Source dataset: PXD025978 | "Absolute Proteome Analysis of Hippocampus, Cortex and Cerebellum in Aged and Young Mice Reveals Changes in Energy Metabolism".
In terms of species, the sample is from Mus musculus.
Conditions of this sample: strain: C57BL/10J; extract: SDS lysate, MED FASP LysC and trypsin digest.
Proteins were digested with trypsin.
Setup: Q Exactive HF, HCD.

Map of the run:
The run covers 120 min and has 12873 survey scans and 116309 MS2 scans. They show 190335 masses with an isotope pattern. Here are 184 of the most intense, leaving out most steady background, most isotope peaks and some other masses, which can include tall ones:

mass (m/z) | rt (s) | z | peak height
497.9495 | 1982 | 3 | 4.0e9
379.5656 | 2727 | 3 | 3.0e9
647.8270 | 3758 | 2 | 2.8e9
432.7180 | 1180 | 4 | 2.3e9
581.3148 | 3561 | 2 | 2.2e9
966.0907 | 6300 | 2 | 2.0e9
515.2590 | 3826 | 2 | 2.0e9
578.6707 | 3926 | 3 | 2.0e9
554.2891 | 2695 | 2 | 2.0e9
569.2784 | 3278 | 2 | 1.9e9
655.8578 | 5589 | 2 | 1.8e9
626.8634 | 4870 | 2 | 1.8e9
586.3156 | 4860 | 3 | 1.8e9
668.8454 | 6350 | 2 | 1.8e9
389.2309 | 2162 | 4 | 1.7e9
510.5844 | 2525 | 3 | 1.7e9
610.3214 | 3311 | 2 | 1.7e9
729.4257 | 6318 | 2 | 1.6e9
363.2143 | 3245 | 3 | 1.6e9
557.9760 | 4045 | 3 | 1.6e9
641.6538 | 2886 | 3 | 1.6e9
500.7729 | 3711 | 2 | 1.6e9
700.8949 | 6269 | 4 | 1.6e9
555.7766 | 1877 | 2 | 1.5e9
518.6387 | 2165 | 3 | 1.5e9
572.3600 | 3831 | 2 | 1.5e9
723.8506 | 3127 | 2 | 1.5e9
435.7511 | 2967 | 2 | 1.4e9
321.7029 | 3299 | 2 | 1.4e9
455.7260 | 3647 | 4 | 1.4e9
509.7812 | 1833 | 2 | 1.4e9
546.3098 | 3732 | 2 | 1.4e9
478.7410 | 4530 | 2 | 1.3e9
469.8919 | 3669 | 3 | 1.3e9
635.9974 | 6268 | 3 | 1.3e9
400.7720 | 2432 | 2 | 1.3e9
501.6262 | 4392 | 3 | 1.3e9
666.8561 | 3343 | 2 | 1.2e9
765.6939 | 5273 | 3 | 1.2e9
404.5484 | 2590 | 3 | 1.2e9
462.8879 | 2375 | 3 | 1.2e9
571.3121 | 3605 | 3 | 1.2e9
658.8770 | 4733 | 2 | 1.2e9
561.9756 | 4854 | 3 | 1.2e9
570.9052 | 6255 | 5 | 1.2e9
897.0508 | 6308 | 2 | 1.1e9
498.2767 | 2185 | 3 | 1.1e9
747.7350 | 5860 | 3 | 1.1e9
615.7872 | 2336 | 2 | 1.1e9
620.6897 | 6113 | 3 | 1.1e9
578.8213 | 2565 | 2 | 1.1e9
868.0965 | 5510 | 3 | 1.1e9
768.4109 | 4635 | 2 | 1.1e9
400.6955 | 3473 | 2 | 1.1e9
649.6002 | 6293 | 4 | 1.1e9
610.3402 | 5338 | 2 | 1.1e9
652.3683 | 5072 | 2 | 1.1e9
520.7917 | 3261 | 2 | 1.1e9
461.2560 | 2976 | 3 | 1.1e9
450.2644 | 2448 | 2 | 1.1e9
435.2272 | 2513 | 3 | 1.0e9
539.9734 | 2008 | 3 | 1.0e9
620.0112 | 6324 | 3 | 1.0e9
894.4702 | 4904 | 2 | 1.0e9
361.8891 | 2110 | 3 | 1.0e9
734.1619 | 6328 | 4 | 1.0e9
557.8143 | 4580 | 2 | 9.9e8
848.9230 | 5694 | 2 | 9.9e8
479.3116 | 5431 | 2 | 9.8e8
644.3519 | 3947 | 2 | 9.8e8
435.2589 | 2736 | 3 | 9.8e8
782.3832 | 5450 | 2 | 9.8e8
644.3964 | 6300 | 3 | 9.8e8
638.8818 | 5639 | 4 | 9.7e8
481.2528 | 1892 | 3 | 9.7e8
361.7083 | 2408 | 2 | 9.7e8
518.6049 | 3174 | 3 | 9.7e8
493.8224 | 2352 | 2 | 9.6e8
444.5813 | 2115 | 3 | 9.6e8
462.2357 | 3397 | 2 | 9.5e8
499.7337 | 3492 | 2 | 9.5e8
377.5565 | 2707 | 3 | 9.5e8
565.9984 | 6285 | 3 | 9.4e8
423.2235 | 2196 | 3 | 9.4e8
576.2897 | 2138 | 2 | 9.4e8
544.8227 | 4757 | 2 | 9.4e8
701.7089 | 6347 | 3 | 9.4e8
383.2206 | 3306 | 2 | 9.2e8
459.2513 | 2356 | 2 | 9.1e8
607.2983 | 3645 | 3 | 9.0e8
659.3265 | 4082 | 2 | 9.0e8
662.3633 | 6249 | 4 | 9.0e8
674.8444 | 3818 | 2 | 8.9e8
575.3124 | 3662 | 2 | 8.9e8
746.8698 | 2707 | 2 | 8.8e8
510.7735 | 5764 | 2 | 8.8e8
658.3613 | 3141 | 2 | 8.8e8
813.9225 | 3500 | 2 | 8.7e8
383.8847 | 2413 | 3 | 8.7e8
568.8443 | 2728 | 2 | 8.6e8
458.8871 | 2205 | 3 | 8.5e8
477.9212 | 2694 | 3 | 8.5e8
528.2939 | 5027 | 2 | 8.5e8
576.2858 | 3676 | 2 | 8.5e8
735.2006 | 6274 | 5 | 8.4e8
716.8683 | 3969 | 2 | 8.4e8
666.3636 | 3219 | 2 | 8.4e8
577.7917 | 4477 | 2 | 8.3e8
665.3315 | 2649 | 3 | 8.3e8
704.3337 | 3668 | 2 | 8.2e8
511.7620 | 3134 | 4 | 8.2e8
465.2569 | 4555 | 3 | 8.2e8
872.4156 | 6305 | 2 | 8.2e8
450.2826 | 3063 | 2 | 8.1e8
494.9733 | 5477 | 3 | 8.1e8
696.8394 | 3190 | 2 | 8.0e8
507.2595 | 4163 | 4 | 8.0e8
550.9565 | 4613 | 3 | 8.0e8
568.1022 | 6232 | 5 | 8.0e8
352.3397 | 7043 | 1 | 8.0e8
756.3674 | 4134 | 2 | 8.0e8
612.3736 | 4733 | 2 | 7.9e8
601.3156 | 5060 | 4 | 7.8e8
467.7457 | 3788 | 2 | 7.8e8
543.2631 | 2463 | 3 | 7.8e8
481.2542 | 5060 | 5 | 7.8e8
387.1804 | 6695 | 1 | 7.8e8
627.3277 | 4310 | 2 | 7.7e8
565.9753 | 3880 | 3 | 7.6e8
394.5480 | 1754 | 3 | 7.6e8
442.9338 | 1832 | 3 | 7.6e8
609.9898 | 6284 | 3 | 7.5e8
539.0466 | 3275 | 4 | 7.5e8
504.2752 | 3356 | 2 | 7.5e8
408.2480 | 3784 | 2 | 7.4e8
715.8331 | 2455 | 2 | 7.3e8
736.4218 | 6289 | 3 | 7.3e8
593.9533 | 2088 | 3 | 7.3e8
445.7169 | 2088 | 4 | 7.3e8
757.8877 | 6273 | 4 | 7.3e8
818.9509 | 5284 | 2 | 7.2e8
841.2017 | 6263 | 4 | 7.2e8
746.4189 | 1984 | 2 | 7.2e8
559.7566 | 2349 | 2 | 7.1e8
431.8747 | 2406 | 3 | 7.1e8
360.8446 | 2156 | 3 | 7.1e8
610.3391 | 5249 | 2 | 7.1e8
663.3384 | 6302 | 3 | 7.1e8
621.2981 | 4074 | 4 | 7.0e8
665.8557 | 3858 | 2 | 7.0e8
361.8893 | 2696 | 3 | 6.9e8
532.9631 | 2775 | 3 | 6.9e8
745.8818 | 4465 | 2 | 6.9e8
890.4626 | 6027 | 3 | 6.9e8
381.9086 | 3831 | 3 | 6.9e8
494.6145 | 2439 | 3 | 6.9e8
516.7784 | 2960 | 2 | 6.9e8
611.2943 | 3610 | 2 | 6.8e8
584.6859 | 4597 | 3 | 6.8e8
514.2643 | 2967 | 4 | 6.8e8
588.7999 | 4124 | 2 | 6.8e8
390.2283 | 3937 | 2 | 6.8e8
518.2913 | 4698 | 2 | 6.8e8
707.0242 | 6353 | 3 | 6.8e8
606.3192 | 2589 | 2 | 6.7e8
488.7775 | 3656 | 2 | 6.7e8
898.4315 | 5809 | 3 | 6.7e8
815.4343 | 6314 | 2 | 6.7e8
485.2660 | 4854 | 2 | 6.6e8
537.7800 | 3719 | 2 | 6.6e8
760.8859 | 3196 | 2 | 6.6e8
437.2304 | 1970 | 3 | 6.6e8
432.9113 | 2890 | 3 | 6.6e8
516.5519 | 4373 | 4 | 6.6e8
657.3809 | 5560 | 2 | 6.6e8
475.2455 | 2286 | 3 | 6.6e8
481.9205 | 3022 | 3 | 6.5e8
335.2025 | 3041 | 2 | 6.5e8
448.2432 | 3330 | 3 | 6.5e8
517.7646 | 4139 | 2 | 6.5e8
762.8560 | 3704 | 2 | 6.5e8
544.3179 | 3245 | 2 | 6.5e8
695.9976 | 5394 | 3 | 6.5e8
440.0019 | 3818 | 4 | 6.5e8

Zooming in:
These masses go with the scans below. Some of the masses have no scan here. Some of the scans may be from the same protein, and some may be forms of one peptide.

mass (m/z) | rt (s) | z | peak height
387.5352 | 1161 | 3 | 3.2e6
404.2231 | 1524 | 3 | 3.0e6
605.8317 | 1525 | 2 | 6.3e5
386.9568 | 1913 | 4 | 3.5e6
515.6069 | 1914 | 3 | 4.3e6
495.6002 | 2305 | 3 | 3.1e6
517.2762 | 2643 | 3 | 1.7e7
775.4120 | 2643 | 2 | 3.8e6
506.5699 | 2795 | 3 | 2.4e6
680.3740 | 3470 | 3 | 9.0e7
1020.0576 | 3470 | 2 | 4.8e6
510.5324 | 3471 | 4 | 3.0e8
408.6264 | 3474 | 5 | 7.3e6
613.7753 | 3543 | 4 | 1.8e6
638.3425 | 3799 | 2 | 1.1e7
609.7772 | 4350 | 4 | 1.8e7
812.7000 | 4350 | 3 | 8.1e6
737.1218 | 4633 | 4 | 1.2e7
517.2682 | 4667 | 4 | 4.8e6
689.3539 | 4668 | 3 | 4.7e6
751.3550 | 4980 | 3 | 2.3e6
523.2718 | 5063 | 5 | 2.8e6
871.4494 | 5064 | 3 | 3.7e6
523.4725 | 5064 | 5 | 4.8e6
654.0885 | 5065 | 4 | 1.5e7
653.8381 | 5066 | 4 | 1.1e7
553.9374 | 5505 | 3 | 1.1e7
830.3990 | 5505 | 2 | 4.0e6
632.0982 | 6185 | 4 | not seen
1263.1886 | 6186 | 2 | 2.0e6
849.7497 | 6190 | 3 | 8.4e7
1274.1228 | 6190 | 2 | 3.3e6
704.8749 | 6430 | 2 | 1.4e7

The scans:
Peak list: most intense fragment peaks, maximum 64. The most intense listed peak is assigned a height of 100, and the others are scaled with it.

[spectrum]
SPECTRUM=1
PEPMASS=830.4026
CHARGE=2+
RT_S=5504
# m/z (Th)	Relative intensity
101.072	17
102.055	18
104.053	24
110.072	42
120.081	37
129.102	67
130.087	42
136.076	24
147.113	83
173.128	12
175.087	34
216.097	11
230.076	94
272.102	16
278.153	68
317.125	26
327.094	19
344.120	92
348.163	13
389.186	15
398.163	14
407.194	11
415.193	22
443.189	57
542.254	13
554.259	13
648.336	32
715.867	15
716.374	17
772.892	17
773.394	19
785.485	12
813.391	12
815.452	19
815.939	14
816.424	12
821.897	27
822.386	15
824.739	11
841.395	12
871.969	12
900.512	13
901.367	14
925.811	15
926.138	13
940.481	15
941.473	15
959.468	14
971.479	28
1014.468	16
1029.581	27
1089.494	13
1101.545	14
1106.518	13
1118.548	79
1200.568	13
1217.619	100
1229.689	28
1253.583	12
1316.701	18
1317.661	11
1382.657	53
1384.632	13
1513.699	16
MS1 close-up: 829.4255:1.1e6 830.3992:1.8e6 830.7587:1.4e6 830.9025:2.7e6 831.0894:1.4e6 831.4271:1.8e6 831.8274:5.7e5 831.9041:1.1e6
Candidate: DNNVVFNRFFEMK
Confidence: 99%
Other possibilities: none
Protein: Mitochondrial import inner membrane translocase subunit TIM44 (Timm44, O35857)
Peak annotations:
y9+ 1217.62
b2+ 230.08
b3+ 344.12
y1+ 147.11
y8+ 1118.55
y2+ 278.15
y1-H2O+ 129.10
b4+ 443.19
b11+ 1382.66
y1-NH3+ 130.09
imm F 120.08
y7+ 971.48
precursor-NH3++ 821.90
imm M 104.05
a4+ 415.19
b3-NH3+ 327.09
y12++ iso1 773.39
y10+ 1316.70
imm E 102.06
y11++ iso1 716.37
y12++ 772.89
b12+ 1513.70
y3-H2O+ 389.19
y11++ 715.87
b8-H2O+ 941.47
b8+ 959.47
y4+ 554.26
b5+ 542.25
b9+ 1106.52
b9-NH3+ 1089.49
y9-NH3+ 1200.57
b10+ 1253.58
y3+ 407.19

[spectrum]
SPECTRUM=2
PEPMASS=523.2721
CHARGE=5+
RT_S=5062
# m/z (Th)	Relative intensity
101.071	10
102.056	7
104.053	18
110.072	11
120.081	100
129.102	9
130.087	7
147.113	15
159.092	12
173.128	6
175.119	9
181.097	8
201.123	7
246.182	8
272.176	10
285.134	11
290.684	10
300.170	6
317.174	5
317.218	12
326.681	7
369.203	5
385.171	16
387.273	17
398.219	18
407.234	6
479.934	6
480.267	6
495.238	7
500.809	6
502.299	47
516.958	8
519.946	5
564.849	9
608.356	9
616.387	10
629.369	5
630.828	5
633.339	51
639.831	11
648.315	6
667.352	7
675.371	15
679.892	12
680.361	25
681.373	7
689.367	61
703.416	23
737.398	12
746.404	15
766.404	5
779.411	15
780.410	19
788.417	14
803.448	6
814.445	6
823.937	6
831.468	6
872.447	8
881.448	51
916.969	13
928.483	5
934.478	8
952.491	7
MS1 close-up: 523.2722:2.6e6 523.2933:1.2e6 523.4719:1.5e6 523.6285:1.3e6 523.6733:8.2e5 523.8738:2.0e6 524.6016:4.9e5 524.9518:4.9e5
Candidate: EGLHREGRIETVPTADAFMDLVR
Confidence: 90%
Other possibilities: none
Protein: Excitatory amino acid transporter 4 (Slc1a6, O35544)
Peak annotations:
imm F 120.08
b12++ 689.37
y5+ 633.34
b16++ 881.45
y4+ 502.30
b12-H2O++ 680.36
y6+ 780.41
imm M 104.05
y3+ 387.27
int. PTAD 385.17
b14-H2O++ 779.41
b14++ 788.42
b17++ 916.97
b11++ 639.83
imm H 110.07
y1+ 175.12
b16-H2O++ 872.45
a1+ 102.06
int. TV 201.12
b15++ 823.94
int. TV-CO 173.13
b11-H2O++ 630.83
y5++ 317.17
Looks chimeric with: LFHPLEQSIWAVK, 3+, precursor 523.29. Ions: y1+ 147.11, y2+ 246.18, y3+ 317.22, b3+ 398.22, b5+ 608.36, y5+ 616.39, y6+ 703.42, b6+ 737.40, b8+ 952.49

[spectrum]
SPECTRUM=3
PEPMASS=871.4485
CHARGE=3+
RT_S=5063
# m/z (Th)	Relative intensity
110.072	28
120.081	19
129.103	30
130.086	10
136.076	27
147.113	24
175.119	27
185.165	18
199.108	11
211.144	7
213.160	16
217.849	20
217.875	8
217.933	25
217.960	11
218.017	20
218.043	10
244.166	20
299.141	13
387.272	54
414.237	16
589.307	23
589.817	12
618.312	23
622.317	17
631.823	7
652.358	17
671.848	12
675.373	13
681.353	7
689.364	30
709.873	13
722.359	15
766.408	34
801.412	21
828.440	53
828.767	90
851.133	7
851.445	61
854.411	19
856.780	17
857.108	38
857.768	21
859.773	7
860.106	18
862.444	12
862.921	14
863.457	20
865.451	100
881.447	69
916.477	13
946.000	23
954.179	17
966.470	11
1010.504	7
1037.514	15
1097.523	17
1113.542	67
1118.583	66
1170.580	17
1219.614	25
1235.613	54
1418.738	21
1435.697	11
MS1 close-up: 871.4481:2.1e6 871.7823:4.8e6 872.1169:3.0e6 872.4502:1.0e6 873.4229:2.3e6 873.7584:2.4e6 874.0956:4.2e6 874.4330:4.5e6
Same neutral mass as scan 2, in a different charge state and at about the same time. Shared peaks include scan 2's b12++, b16++, y1+ and y3+.
Candidate: EGLHREGRIETVPTADAFMDLVR
Confidence: 90%
Other possibilities: none
Protein: Excitatory amino acid transporter 4 (Slc1a6, O35544)
Peak annotations:
precursor-H2O+++ 865.45
b16++ 881.45
b20++ 1113.54
y7+ 851.45
y3+ 387.27
y11+ 1235.61
b12++ 689.36
imm H 110.07
y1+ 175.12
b22++ 1219.61
y11++ 618.31
b10++ 589.31
y17++ 946.00
imm F 120.08
int. LV-CO 185.17
int. LV 213.16
b6+ 722.36
y9+ 1037.51
int. PT 199.11
y8+ 966.47
y18++ 1010.50

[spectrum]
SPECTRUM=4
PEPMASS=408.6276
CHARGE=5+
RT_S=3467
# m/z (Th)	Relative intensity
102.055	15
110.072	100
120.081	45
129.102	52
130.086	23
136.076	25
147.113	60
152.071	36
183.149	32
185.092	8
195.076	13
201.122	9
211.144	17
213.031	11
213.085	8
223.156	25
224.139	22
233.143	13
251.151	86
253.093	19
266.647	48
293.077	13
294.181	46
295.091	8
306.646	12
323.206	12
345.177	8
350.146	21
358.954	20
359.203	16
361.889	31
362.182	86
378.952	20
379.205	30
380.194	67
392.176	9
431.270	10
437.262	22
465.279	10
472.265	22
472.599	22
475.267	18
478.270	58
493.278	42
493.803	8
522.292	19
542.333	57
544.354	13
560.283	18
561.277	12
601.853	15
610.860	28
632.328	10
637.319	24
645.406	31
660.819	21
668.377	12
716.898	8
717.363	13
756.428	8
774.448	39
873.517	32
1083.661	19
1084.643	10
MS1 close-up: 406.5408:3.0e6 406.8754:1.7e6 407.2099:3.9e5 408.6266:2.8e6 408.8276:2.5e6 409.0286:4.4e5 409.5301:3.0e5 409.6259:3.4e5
Candidate: HLEINPDHPIVETLRQK
Confidence: 99%
Other possibilities: none
Protein: Heat shock protein HSP 90-beta (Hsp90ab1, P11499)
Peak annotations:
imm H 110.07
b3-H2O+ 362.18
b2+ 251.15
b3+ 380.19
y1+ 147.11
y12+++ 478.27
y9++ 542.33
y1-H2O+ 129.10
b4+ 493.28
y6+ 774.45
y7+ 873.52
int. PI-CO 183.15
y9+++ 361.89
y5+ 645.41
y10++ 610.86
a2+ 223.16
y1-NH3+ 130.09
y7++ 437.26
int. PDH 350.15
int. DH 253.09
y9+ 1083.66
int. PDHPI 560.28
b4-H2O+ 475.27
int. PI 211.14
imm E 102.06
y10-H2O++ 601.85
b2-H2O+ 233.14
y4+ 544.35
y11++ 668.38
y5++ 323.21
y3+ 431.27
a4+ 465.28
y12++ 716.90
int. PD 213.09
int. PD-CO 185.09
y8++ 493.80

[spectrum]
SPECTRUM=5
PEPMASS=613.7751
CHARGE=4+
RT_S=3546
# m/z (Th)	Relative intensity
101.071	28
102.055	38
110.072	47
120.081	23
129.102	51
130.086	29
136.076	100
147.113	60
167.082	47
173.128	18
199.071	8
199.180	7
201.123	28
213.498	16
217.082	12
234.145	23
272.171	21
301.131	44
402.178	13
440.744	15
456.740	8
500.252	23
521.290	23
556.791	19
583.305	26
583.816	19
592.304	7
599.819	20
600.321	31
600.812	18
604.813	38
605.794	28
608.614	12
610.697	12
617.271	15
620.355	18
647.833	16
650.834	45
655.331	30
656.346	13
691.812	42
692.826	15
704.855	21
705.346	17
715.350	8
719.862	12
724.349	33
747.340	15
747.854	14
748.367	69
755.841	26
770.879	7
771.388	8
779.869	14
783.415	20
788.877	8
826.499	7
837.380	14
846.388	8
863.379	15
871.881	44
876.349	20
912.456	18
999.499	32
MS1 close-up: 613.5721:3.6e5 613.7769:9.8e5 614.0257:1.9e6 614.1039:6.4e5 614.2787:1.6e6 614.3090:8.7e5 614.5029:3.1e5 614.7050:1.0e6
Candidate: YHTSQSGDEM(ox)TSLSEYVSRMK
Confidence: 99%
Other possibilities: none
Protein: Heat shock protein HSP 90-beta (Hsp90ab1, P11499)
Peak annotations:
imm Y 136.08
y1+ 147.11
y1-H2O+ 129.10
imm H 110.07
y11++ 650.83
b2+ 301.13
imm E 102.06
y12++ 724.35
y8+ 999.50
y1-NH3+ 130.09
int. SL 201.12
imm Q 101.07
y4+ 521.29
y8++ 500.25
y6+ 783.42
b8+ 876.35
y9++ 556.79
y7+ 912.46
y5+ 620.36
int. SL-CO 173.13
b5+ 617.27
y14-H2O++ 837.38
y13-H2O++ 779.87
b3+ 402.18
int. SE 217.08
y12-H2O++ 715.35
y14++ 846.39
int. SE-H2O 199.07
y7++ 456.74
y13++ 788.88

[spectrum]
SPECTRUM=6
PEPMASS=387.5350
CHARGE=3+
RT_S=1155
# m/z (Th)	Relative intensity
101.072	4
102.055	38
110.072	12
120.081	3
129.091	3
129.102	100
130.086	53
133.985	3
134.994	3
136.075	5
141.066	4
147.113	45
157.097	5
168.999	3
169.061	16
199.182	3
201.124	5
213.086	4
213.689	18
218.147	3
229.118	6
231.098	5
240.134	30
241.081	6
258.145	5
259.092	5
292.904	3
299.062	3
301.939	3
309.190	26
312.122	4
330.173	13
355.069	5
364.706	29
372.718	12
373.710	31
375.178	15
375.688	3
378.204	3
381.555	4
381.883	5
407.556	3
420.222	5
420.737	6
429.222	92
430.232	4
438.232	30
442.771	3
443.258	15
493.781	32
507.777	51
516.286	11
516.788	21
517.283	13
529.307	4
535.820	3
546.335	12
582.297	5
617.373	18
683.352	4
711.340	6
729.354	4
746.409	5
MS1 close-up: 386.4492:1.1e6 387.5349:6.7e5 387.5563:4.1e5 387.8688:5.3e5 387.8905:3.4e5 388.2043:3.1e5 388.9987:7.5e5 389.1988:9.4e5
Candidate: EGVEEAARTAK
Confidence: 99%
Other possibilities: none
Protein: Mitochondrial import inner membrane translocase subunit TIM44 (Timm44, O35857)
Peak annotations:
y1-H2O+ 129.10
y8-H2O++ 429.22
y1-NH3+ 130.09
y1+ 147.11
a1+ 102.06
y7++ 373.71
y8++ 438.23
y7-H2O++ 364.71
y6++ 309.19
y6+ 617.37
b2-H2O+ 169.06
y5+ 546.34
y10++ 516.29
int. VE 229.12
int. EE-H2O 241.08
y7+ 746.41
a3+ 258.15
y2-NH3+ 201.12
int. EE 259.09
int. GV 157.10
int. EE-CO 231.10
y5-NH3+ 529.31
y2+ 218.15

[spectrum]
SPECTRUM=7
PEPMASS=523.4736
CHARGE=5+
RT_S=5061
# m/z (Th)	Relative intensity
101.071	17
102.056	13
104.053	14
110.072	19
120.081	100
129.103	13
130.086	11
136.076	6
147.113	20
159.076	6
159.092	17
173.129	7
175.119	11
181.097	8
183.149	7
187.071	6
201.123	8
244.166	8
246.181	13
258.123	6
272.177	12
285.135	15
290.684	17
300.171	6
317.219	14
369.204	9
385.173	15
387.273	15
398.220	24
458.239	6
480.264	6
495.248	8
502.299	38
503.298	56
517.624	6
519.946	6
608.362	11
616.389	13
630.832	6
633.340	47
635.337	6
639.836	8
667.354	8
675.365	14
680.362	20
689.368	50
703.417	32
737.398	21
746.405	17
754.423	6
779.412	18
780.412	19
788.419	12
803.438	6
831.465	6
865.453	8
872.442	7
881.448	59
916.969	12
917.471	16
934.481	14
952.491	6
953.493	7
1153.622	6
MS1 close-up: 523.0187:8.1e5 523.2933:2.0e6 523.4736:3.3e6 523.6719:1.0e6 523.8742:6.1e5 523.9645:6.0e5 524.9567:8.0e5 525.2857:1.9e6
Candidate: EGLHREGRIETVPTADAFMDLVR via the M+1 peak
Confidence: 99%
Other possibilities: none
Protein: Excitatory amino acid transporter 4 (Slc1a6, O35544)
Peak annotations:
imm F 120.08
b16++ 881.45
y4+ iso1 503.30
b12++ 689.37
y5+ 633.34
y4+ 502.30
b12-H2O++ 680.36
imm H 110.07
y6+ 780.41
b14-H2O++ 779.41
b17++ iso1 917.47
y3+ 387.27
int. PTAD 385.17
imm M 104.05
a1+ 102.06
b14++ 788.42
b17++ 916.97
y1+ 175.12
int. TV 201.12
b11++ 639.84
int. TV-CO 173.13
b16-H2O++ 872.44
a2+ 159.08
b2+ 187.07
b11-H2O++ 630.83

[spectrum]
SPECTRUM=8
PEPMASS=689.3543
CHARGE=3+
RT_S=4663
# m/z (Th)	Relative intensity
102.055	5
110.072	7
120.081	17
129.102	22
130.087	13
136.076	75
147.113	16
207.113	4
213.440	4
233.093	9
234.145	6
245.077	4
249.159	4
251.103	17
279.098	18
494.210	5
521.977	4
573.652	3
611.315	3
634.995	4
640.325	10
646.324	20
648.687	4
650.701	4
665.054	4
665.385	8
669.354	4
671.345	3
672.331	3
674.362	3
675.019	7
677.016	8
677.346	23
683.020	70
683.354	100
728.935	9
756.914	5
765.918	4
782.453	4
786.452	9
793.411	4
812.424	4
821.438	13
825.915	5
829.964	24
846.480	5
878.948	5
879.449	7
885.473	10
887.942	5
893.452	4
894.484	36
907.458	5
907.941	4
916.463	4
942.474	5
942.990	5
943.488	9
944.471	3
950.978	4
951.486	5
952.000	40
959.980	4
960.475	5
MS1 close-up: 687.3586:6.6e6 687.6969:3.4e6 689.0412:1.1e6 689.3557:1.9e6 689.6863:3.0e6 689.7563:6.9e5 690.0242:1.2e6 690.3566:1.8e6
Candidate: YDESDNVLIRASRALTDK
Confidence: 90%
Other possibilities: none
Protein: Mitochondrial import inner membrane translocase subunit TIM44 (Timm44, O35857)
Peak annotations:
precursor-H2O+++ 683.35
imm Y 136.08
y17++ 952.00
y16++ 894.48
y15++ 829.96
y1-H2O+ 129.10
b2+ 279.10
a2+ 251.10
y1+ 147.11
y1-NH3+ 130.09
y16-H2O++ 885.47
y13++ 728.94
y14++ 786.45
y17-NH3++ 943.49
b17++ 960.48
y17-H2O++ 942.99
imm E 102.06
int. DE 245.08

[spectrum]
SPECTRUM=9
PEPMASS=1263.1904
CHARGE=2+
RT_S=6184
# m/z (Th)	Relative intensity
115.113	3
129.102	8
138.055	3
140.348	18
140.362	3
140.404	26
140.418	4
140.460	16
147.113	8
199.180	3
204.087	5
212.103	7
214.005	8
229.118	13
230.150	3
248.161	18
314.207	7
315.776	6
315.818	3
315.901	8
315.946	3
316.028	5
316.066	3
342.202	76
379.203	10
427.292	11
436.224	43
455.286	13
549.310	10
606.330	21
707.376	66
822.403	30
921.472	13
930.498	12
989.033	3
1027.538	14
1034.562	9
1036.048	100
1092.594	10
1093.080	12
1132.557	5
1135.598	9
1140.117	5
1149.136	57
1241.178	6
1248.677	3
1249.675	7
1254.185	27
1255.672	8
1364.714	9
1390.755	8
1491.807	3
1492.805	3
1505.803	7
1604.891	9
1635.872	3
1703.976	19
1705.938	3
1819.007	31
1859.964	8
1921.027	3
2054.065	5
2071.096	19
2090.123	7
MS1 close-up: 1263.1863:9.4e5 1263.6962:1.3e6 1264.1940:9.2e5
Candidate: IDIIPNPQERTLTLVDTGIGMTK
Confidence: 99%
Other possibilities: none
Protein: Heat shock protein HSP 90-beta (Hsp90ab1, P11499)
Peak annotations:
y19++ 1036.05
b3+ 342.20
y7+ 707.38
y21++ 1149.14
y4+ 436.22
b16+ 1819.01
y8+ 822.40
precursor-H2O++ 1254.19
y6+ 606.33
y19+ 2071.10
b15+ 1703.98
y2+ 248.16
y19-NH3++ 1027.54
y9+ 921.47
b2+ 229.12
b4+ 455.29
y17++ 930.50
a4+ 427.29
y5+ 549.31
y20++ 1092.59
y3+ 379.20
b14+ 1604.89
y10+ 1034.56
y11+ 1135.60
b12+ 1390.76
y17+ 1859.96
y1+ 147.11
y1-H2O+ 129.10
int. PN 212.10
b19+ 2090.12
a3+ 314.21
y21-H2O++ 1140.12
y19-NH3+ 2054.07
b18++ 989.03
y2-H2O+ 230.15
y12+ 1248.68
b13+ iso1 1492.81
b13+ 1491.81

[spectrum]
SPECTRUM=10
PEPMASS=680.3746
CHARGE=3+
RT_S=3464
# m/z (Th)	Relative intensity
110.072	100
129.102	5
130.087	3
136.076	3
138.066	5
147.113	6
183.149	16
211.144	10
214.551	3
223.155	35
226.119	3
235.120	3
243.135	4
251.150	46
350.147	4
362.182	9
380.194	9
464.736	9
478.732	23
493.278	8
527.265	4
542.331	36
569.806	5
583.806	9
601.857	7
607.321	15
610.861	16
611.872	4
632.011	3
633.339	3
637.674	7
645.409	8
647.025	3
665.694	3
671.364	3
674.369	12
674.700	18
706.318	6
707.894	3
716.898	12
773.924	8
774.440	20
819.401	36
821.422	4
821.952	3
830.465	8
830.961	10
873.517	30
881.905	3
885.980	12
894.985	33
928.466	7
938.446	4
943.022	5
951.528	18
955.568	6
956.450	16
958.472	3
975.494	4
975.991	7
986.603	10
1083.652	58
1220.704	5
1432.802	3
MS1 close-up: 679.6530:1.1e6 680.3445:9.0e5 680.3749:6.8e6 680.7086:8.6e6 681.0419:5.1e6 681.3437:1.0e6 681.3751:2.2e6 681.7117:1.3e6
The same neutral mass as scan 4, at another charge and at about the same time. The peaks in common include that scan's y1+, y5+, y6+, y7+, y9+, y9++, y10++ and y12++.
Candidate: HLEINPDHPIVETLRQK
Confidence: 99%
Other possibilities: none
Protein: Heat shock protein HSP 90-beta (Hsp90ab1, P11499)
Peak annotations:
imm H 110.07
y9+ 1083.65
b2+ 251.15
y9++ 542.33
b7+ 819.40
a2+ 223.16
y15++ 894.99
y7+ 873.52
b8++ 478.73
y6+ 774.44
precursor-NH3+++ 674.70
y16++ 951.53
int. PI-CO 183.15
b8+ 956.45
y10++ 610.86
b5+ 607.32
precursor-H2O+++ 674.37
y12++ 716.90
y15-H2O++ 885.98
y14++ iso1 830.96
int. PI 211.14
y8+ 986.60
b3-H2O+ 362.18
b10++ 583.81
b3+ 380.19
y14++ 830.47
b4+ 493.28
y13++ 773.92
y5+ 645.41
y10-H2O++ 601.86
a8+ 928.47
y1+ 147.11
y1-H2O+ 129.10
y10+ 1220.70
y16-NH3++ 943.02
int. PDH 350.15
int. LE 243.14
b9++ 527.27
b8-H2O+ 938.45
y14-NH3++ 821.95
y12+ 1432.80
y12-H2O++ 707.89
b11++ 633.34
y1-NH3+ 130.09
int. HP 235.12

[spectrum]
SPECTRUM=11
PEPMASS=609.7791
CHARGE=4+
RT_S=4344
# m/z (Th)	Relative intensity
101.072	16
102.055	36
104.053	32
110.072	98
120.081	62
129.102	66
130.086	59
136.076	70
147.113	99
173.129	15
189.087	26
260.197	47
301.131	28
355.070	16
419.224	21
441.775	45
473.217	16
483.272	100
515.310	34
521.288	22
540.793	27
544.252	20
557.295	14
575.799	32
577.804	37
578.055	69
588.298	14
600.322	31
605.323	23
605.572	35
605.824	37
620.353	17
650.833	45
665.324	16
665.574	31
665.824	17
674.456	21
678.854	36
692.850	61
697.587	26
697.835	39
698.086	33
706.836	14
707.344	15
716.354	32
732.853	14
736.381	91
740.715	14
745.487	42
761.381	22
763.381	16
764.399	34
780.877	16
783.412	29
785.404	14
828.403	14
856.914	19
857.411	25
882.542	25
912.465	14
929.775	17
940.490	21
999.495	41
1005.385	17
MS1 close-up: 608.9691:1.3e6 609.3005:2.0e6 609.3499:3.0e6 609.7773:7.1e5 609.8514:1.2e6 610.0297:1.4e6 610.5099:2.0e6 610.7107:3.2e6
Compared with scan 5, this peptide measures about 15.98 Da lighter. The peaks in common include scan 5's b2+, y1+, y4+, y5+, y6+, y7+, y8+ and y11++. Shifted by that mass, divided by the ion's charge: scan 5's y12++ to 716.35, y13++ to 780.88.
Candidate: YHTSQSGDEMTSLSEYVSRMK
Confidence: 99%
Other possibilities: none
Protein: Heat shock protein HSP 90-beta (Hsp90ab1, P11499)
Peak annotations:
y1+ 147.11
imm H 110.07
imm Y 136.08
y1-H2O+ 129.10
y1-NH3+ 130.09
y11++ 650.83
y8+ 999.50
imm E 102.06
y12++ 716.35
imm M 104.05
y6+ 783.41
b2+ 301.13
y4+ 521.29
y5+ 620.35
b9+ 1005.39
y13++ 780.88
imm Q 101.07
y12-H2O++ 707.34
y7+ 912.47

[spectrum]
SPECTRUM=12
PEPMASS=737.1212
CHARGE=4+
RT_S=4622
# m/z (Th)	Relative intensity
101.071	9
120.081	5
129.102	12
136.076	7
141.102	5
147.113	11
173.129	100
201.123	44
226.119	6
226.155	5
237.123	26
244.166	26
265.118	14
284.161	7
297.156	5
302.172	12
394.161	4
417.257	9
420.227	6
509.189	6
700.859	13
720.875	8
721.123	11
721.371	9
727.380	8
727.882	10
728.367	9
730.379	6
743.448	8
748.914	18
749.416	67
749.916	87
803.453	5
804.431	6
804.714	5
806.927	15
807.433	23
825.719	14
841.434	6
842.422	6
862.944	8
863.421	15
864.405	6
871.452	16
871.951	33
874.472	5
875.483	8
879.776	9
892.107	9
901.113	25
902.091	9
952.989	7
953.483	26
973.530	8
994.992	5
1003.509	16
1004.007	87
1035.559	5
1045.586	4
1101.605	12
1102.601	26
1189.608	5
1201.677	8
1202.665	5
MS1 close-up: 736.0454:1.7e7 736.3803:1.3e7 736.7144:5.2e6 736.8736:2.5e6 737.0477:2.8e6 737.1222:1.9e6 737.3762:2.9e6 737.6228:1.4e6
Candidate: unassigned

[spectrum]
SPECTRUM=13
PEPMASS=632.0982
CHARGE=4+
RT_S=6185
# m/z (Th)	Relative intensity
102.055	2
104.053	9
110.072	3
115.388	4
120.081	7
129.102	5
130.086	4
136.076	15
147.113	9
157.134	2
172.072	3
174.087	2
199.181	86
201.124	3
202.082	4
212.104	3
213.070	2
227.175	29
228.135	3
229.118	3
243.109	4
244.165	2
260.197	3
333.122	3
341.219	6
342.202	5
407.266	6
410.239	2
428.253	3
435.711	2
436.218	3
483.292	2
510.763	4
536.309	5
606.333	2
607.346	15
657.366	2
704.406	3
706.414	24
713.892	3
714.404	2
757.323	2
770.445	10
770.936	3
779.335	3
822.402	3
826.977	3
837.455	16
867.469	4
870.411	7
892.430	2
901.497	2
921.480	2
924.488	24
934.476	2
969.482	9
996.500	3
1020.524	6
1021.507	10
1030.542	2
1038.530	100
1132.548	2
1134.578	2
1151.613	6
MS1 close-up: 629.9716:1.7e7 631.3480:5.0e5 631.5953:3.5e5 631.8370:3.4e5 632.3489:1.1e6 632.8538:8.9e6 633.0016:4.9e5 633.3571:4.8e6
The same neutral mass as scan 9, at another charge and at about the same time. Shared peaks include that scan's b2+, b3+, y1+, y4+, y6+, y8+ and y9+.
Candidate: IDIIPNPQERTLTLVDTGIGMTK
Confidence: 90%
Other possibilities: none
Protein: Heat shock protein HSP 90-beta (Hsp90ab1, P11499)
Peak annotations:
imm M 104.05
y1+ 147.11
b9+ 1020.52
y1-H2O+ 129.10
b3+ 342.20
y1-NH3+ 130.09
y8+ 822.40
a2+ 201.12
b2+ 229.12
y4+ 436.22
imm E 102.06
y6+ 606.33
y9+ 921.48
b16-NH3++ 901.50
Looks chimeric with: LINSMVAEFLK, 2+, precursor 632.86. Ions: b2+ 227.18, y2+ 260.20, b3+ 341.22, y3+ 407.27, b4+ 428.25, y4+ 536.31, y5+ 607.35, y6+ 706.41, y7+ 837.46, y8+ 924.49, y9+ 1038.53, y10+ 1151.61

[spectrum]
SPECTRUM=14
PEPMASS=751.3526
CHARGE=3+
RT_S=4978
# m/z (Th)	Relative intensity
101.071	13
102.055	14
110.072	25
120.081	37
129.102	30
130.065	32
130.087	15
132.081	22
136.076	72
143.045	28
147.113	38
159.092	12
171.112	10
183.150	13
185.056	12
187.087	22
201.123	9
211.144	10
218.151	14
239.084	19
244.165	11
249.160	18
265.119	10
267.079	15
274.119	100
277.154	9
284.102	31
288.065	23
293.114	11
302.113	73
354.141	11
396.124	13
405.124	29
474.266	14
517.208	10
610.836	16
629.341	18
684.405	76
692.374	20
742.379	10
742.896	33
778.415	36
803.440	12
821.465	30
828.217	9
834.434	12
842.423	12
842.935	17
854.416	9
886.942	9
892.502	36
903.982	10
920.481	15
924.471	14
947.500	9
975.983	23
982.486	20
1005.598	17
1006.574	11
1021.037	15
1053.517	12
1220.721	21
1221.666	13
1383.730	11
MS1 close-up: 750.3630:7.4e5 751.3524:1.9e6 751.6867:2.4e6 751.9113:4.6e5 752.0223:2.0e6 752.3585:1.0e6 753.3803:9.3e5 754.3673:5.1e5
Candidate: DWCYEATYSQLAHPIQQAK
Confidence: 99%
Other possibilities: none
Protein: Mitochondrial import inner membrane translocase subunit TIM44 (Timm44, O35857)
Peak annotations:
a2+ 274.12
y6+ 684.41
b2+ 302.11
imm Y 136.08
y1+ 147.11
y14++ 778.42
y8+ 892.50
y13++ 742.90
b2-H2O+ 284.10
y1-H2O+ 129.10
y7+ 821.47
b3+ 405.12
imm H 110.07
y17++ 975.98
y12++ 692.37
int. CY-CO 239.08
y15++ 842.94
y9+ 1005.60
y11++ 610.84
int. CY 267.08
y1-NH3+ 130.09
y2+ 218.15
y4+ 474.27
y16++ 924.47
imm E 102.06
int. CYE 396.12
imm Q 101.07
int. PI-CO 183.15
y15-NH3++ 834.43
imm W 159.09
y12+ 1383.73
int. YE 293.11
int. TY 265.12
int. PI 211.14
y2-NH3+ 201.12

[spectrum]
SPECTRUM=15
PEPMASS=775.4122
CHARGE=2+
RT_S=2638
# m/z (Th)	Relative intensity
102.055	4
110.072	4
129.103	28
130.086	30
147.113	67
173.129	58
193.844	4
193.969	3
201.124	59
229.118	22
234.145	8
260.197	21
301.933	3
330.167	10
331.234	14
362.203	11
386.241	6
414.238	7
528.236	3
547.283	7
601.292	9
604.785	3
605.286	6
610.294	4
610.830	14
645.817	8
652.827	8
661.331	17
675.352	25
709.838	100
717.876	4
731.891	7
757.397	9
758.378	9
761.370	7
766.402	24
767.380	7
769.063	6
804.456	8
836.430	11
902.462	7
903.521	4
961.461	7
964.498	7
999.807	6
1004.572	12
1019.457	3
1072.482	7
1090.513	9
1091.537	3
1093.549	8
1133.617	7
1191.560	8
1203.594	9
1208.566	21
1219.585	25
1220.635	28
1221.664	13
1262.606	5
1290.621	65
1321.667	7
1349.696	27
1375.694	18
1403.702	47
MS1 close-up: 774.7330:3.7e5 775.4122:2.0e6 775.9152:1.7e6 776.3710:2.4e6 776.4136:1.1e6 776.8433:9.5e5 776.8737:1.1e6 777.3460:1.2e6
Candidate: SIESETVRTSEAIK
Confidence: 99%
Other possibilities: none
Protein: Mitochondrial import inner membrane translocase subunit TIM44 (Timm44, O35857)
Peak annotations:
y1+ 147.11
b12+ 1290.62
b2+ 201.12
a2+ 173.13
b13+ 1403.70
y1-NH3+ 130.09
y11+ 1220.64
y1-H2O+ 129.10
y12+ 1349.70
y12++ 675.35
b11+ 1219.59
precursor-H2O++ 766.40
y2+ 260.20
y11++ 610.83
y3+ 331.23
y9+ 1004.57
b3+ 330.17
b11-H2O++ 601.29
y7+ 804.46
b12++ 645.82
b8+ 902.46
y13++ 731.89
y10+ 1133.62
imm E 102.06
y8+ 903.52
b11++ 610.29
b5-H2O+ 528.24

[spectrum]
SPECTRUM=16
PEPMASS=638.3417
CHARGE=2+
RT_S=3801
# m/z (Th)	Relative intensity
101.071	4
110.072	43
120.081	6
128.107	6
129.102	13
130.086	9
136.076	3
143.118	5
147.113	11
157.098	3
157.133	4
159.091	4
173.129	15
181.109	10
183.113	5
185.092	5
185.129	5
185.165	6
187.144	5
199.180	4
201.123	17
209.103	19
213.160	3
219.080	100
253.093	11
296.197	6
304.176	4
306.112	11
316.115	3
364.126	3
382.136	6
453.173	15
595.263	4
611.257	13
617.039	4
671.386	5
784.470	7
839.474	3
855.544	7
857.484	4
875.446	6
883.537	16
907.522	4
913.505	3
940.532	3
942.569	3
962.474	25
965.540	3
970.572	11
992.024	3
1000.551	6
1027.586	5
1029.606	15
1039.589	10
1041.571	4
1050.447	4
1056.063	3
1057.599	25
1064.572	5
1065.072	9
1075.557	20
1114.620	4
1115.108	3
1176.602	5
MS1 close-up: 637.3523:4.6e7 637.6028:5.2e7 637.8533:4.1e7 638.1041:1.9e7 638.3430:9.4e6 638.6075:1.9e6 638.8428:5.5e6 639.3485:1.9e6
Candidate: VTISNRLVSSPC
Confidence: 99%
Other possibilities: none
Protein: Heat shock protein HSP 90-beta (Hsp90ab1, P11499)
Peak annotations:
y2+ 219.08
b10+ 1057.60
y9+ 962.47
y10+ 1075.56
b2+ 201.12
b8+ 883.54
a10+ 1029.61
a2+ 173.13
b9+ 970.57
y3+ 306.11
b10-H2O+ 1039.59
a8+ 855.54
b7+ 784.47
int. LV-CO 185.17
y8+ 875.45
b3-H2O+ 296.20
int. SP 185.09
y11+ 1176.60
b2-H2O+ 183.11
b6+ 671.39
int. SP-CO 157.10
int. LV 213.16
a9+ 942.57

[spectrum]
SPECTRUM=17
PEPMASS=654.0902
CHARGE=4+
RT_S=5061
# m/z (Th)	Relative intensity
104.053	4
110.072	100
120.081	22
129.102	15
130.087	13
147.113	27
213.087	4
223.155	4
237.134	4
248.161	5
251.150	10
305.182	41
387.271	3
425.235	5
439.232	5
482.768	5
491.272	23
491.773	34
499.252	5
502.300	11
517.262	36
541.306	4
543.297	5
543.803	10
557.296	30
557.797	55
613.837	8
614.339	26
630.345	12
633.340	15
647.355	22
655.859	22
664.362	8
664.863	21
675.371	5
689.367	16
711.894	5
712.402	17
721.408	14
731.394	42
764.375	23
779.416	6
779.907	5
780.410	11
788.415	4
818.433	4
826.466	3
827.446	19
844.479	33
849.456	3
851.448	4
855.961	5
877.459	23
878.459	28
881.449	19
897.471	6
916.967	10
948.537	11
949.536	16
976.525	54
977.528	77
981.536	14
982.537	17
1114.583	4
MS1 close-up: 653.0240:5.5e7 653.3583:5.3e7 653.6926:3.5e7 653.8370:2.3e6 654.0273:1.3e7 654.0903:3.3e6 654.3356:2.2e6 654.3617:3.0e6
Candidate: EGLHREGRIETVPTADAFMDLVR via the M+1 peak
Confidence: 90%
Other possibilities: none
Protein: Excitatory amino acid transporter 4 (Slc1a6, O35544)
Peak annotations:
imm H 110.07
imm F 120.08
b16++ 881.45
b12++ 689.37
y5+ 633.34
y6+ 780.41
y4+ 502.30
b17++ 916.97
b14-H2O++ 779.42
b14-NH3++ 779.91
b14++ 788.42
y7+ 851.45
imm M 104.05
y3+ 387.27

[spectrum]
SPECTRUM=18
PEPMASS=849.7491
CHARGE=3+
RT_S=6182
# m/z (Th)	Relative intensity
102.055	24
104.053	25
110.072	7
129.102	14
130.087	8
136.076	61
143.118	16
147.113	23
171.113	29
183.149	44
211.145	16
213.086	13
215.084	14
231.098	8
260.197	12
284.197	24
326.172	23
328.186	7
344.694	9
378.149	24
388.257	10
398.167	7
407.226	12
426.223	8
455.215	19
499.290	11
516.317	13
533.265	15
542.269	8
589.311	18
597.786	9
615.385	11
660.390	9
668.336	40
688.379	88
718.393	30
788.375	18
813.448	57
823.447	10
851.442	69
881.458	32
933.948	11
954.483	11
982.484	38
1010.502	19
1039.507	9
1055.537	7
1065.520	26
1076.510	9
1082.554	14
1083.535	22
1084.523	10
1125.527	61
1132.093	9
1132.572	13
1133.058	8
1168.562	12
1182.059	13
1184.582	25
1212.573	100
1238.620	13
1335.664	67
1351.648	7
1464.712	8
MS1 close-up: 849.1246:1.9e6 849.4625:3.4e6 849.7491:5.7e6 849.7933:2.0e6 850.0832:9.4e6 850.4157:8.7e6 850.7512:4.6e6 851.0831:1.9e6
Candidate: RGFEVVYMTEPIDEYCVQQLK
Confidence: 99%
Other possibilities: none
Protein: Heat shock protein HSP 90-beta (Hsp90ab1, P11499)
Peak annotations:
b10+ 1212.57
b6+ 688.38
b7+ 851.44
y11+ 1335.66
imm Y 136.08
y9+ 1125.53
int. PI-CO 183.15
y11++ 668.34
b8+ 982.48
y7+ 881.46
y6+ 718.39
b9-H2O+ 1065.52
imm M 104.05
a10+ 1184.58
imm E 102.06
y1+ 147.11
int. PID 326.17
b9+ 1083.54
y8+ 1010.50
int. EPID 455.22
b5+ 589.31
int. PI 211.15
b9-H2O++ 533.27
y1-H2O+ 129.10
y4+ 516.32
y10+ 1238.62
int. TE-H2O 213.09
y2+ 260.20
y5+ 615.39
a8+ 954.48
y4-NH3+ 499.29
y3+ 388.26
a7+ 823.45
b6++ 344.69
b10-H2O++ 597.79
y1-NH3+ 130.09
int. TE 231.10
b9++ 542.27
y12+ 1464.71
b7++ 426.22
a9+ 1055.54
int. EVV 328.19

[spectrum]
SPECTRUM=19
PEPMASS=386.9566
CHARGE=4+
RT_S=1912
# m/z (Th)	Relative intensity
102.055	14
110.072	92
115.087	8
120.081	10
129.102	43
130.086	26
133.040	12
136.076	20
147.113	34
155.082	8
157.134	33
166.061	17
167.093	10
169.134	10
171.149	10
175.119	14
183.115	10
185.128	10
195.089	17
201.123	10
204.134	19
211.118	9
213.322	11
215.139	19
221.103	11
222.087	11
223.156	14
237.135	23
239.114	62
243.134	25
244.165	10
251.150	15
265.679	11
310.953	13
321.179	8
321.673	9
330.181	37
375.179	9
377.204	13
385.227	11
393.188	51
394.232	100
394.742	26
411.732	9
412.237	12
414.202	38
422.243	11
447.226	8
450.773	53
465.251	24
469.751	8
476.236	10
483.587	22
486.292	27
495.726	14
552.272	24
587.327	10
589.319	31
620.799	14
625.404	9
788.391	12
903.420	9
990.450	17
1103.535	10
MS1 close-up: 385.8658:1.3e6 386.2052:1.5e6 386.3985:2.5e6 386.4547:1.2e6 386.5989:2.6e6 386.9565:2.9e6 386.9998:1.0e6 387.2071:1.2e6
Candidate: LEESDALQEARRK
Confidence: 99%
Other possibilities: none
Protein: Mitochondrial import inner membrane translocase subunit TIM44 (Timm44, O35857)
Peak annotations:
y6++ 394.23
y7++ 450.77
y1-H2O+ 129.10
y1+ 147.11
y8++ 486.29
y1-NH3+ 130.09
b2+ 243.13
a2+ 215.14
imm E 102.06
y6-H2O++ 385.23
y4++ 265.68
y10++ 587.33
Looks chimeric with: THPGPVVHLSDSPRDEGK, 5+, precursor 386.40. Ions: y2+ 204.13, b2+ 239.11, b4+ 393.19, y7+ 788.39, y8+ 903.42, y9+ 990.45, y10+ 1103.54

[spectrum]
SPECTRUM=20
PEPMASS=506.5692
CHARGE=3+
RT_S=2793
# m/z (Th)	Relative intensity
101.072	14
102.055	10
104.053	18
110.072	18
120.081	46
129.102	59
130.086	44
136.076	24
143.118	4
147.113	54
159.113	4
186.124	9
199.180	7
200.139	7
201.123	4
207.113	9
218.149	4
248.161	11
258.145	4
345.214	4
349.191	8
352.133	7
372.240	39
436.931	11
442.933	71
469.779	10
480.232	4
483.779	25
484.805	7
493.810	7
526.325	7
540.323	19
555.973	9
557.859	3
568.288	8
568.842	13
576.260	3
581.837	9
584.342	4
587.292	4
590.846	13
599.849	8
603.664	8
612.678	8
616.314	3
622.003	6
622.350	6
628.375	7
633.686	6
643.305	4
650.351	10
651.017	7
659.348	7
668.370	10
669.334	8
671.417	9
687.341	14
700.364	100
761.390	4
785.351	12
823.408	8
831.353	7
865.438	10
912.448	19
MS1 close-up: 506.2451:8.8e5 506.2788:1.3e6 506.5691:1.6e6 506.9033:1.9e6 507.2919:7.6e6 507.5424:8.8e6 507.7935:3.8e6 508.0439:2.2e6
Candidate: LRDNSTMGYMMAK
Confidence: 99%
Other possibilities: none
Protein: Heat shock protein HSP 90-beta (Hsp90ab1, P11499)
Peak annotations:
y1-H2O+ 129.10
y1+ 147.11
y1-NH3+ 130.09
imm Y 136.08
imm M 104.05
b6+ 687.34
y3+ 349.19
b6-H2O+ 669.33
b5-H2O+ 568.29
a6+ 659.35
y7+ 831.35
y2-H2O+ 200.14
int. MGY 352.13
y4+ 480.23
y5+ 643.31
y2-NH3+ 201.12
y2+ 218.15
b10-H2O++ 576.26

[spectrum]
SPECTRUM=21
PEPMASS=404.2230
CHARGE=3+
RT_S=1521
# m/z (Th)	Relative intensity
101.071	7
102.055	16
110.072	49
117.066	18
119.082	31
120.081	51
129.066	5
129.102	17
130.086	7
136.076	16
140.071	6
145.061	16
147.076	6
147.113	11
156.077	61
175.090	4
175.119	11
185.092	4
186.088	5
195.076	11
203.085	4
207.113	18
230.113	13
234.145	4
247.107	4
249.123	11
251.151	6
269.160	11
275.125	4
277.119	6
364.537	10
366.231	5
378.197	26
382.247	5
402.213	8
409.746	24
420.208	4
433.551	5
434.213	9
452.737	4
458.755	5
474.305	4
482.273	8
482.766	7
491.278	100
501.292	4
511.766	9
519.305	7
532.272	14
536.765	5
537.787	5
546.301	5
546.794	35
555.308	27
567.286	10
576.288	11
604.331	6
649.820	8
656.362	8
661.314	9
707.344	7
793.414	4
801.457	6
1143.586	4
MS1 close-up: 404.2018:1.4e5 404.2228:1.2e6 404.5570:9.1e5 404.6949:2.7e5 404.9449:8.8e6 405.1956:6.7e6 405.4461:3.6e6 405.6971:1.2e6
Candidate: TQYSTRVVTR
Confidence: 99%
Other possibilities: none
Protein: Excitatory amino acid transporter 4 (Slc1a6, O35544)
Peak annotations:
y8++ 491.28
y9-NH3++ 546.79
y9++ 555.31
y7++ 409.75
imm Y 136.08
b2+ 230.11
y1+ 175.12
y8-H2O++ 482.27
y8-NH3++ 482.77
imm Q 101.07
y7-NH3+ 801.46
y9-H2O++ 546.30
y6++ 366.23
y4+ 474.31

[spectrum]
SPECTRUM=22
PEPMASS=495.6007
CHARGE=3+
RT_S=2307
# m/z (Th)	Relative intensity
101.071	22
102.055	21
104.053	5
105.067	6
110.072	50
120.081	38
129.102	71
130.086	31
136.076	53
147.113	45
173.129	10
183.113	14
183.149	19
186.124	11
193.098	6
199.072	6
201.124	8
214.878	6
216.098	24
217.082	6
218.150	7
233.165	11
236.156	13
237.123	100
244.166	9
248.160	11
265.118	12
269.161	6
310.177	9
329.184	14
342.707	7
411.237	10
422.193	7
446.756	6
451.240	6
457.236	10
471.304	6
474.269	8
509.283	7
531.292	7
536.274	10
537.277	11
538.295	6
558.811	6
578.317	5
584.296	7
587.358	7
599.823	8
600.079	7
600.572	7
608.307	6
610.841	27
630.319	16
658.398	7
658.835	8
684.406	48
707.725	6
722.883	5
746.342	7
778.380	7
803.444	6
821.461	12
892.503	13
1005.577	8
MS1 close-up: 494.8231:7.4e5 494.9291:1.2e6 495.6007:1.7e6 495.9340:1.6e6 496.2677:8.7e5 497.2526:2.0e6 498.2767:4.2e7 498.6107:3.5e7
Against scan 14, this peptide measures about 767.26 Da lighter. Shared peaks include scan 14's y1+, y2+, y4+, y6+, y7+, y8+, y9+ and y11++.
Candidate: TYSQLAHPIQQAK
Confidence: 99%
Other possibilities: none
Protein: Mitochondrial import inner membrane translocase subunit TIM44 (Timm44, O35857)
Peak annotations:
a2+ 237.12
y1-H2O+ 129.10
imm Y 136.08
imm H 110.07
y6+ 684.41
y1+ 147.11
y1-NH3+ 130.09
y11++ 610.84
int. SQ 216.10
imm Q 101.07
y3-NH3+ 329.18
y8+ 892.50
b2+ 265.12
y7+ 821.46
y4-NH3+ 457.24
y7++ 411.24
y2-NH3+ 201.12
y9+ 1005.58
y4+ 474.27
y6++ 342.71
y5+ 587.36
y2+ 218.15
y10-NH3++ 558.81
y8++ 446.76

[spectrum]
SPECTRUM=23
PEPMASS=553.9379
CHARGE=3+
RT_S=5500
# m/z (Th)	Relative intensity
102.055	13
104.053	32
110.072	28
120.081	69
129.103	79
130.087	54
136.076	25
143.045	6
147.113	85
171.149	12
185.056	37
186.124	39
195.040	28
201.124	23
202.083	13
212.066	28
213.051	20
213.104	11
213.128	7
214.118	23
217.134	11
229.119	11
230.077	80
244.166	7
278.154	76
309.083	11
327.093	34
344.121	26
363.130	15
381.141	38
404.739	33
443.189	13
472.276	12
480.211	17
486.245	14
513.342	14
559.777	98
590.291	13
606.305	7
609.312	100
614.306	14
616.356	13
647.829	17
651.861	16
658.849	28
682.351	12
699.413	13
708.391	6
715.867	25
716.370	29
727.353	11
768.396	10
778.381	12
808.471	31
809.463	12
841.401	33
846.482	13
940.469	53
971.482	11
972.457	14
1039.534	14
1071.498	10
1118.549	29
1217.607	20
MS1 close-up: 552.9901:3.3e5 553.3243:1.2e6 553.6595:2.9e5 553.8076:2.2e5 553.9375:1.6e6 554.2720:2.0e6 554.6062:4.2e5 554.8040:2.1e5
The same neutral mass as scan 1, in a different charge state and at about the same time. Recurring here: that scan's b3+, b4+, y1+, y2+, y7+, y8+, y9+ and y11++.
Candidate: DNNVVFNRFFEMK
Confidence: 99%
Other possibilities: none
Protein: Mitochondrial import inner membrane translocase subunit TIM44 (Timm44, O35857)
Peak annotations:
y9++ 609.31
y8++ 559.78
y1+ 147.11
b2+ 230.08
y1-H2O+ 129.10
y2+ 278.15
imm F 120.08
y1-NH3+ 130.09
int. NV-CO 186.12
b3-NH3+ 327.09
imm M 104.05
y8+ 1118.55
y11++ iso1 716.37
b2-H2O+ 212.07
y10++ 658.85
b3+ 344.12
y11++ 715.87
int. NV 214.12
y9+ 1217.61
b2-NH3+ 213.05
y7++ 486.25
imm E 102.06
a2+ 202.08
b4+ 443.19
y7+ 971.48

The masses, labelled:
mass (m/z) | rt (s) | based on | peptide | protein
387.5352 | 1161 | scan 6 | EGVEEAARTAK | Timm44
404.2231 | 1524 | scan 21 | TQYSTRVVTR | Slc1a6
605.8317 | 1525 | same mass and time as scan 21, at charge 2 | TQYSTRVVTR | Slc1a6
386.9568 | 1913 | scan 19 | LEESDALQEARRK | Timm44
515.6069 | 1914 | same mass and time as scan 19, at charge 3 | LEESDALQEARRK | Timm44
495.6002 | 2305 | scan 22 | TYSQLAHPIQQAK | Timm44
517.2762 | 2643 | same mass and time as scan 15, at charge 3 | SIESETVRTSEAIK | Timm44
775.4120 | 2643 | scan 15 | SIESETVRTSEAIK | Timm44
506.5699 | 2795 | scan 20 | LRDNSTMGYMMAK | Hsp90ab1
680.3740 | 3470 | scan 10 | HLEINPDHPIVETLRQK | Hsp90ab1
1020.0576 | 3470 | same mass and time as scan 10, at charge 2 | HLEINPDHPIVETLRQK | Hsp90ab1
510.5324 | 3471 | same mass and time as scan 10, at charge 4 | HLEINPDHPIVETLRQK | Hsp90ab1
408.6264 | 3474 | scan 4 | HLEINPDHPIVETLRQK | Hsp90ab1
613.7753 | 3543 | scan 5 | YHTSQSGDEM(ox)TSLSEYVSRMK | Hsp90ab1
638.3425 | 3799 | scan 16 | VTISNRLVSSPC | Hsp90ab1
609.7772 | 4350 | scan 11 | YHTSQSGDEMTSLSEYVSRMK | Hsp90ab1
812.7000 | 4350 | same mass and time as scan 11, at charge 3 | YHTSQSGDEMTSLSEYVSRMK | Hsp90ab1
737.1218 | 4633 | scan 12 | unlabelled | -
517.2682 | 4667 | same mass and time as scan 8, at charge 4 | YDESDNVLIRASRALTDK | Timm44
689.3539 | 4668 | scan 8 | YDESDNVLIRASRALTDK | Timm44
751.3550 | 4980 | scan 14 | DWCYEATYSQLAHPIQQAK | Timm44
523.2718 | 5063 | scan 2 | EGLHREGRIETVPTADAFMDLVR | Slc1a6
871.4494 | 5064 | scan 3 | EGLHREGRIETVPTADAFMDLVR | Slc1a6
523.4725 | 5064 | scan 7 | EGLHREGRIETVPTADAFMDLVR via the M+1 peak | Slc1a6
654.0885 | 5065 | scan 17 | EGLHREGRIETVPTADAFMDLVR via the M+1 peak | Slc1a6
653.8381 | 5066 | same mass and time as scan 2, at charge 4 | EGLHREGRIETVPTADAFMDLVR | Slc1a6
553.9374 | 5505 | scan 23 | DNNVVFNRFFEMK | Timm44
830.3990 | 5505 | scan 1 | DNNVVFNRFFEMK | Timm44
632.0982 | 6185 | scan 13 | IDIIPNPQERTLTLVDTGIGMTK | Hsp90ab1
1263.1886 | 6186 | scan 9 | IDIIPNPQERTLTLVDTGIGMTK | Hsp90ab1
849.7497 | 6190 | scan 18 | RGFEVVYMTEPIDEYCVQQLK | Hsp90ab1
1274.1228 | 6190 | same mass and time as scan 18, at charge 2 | RGFEVVYMTEPIDEYCVQQLK | Hsp90ab1
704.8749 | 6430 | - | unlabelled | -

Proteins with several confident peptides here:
- Scans 1, 6, 8, 14, 15, 19, 22 and 23: 7 peptides of Mitochondrial import inner membrane translocase subunit TIM44 (Timm44, O35857). These scans cover residues 91-103, 106-119, 147-157, 250-262, 265-282 and 341-359 of its 452 residues.
- Scans 2, 3, 7, 17 and 21: 2 peptides of Excitatory amino acid transporter 4 (Slc1a6, O35544). These scans cover residues 158-180 and 197-206 of its 561 residues.
- Scans 4, 5, 9, 10, 11, 13, 16, 18 and 20: 6 peptides of Heat shock protein HSP 90-beta (Hsp90ab1, P11499). These scans cover residues 73-95, 457-477, 506-526, 578-589, 611-623 and 625-641 of its 724 residues.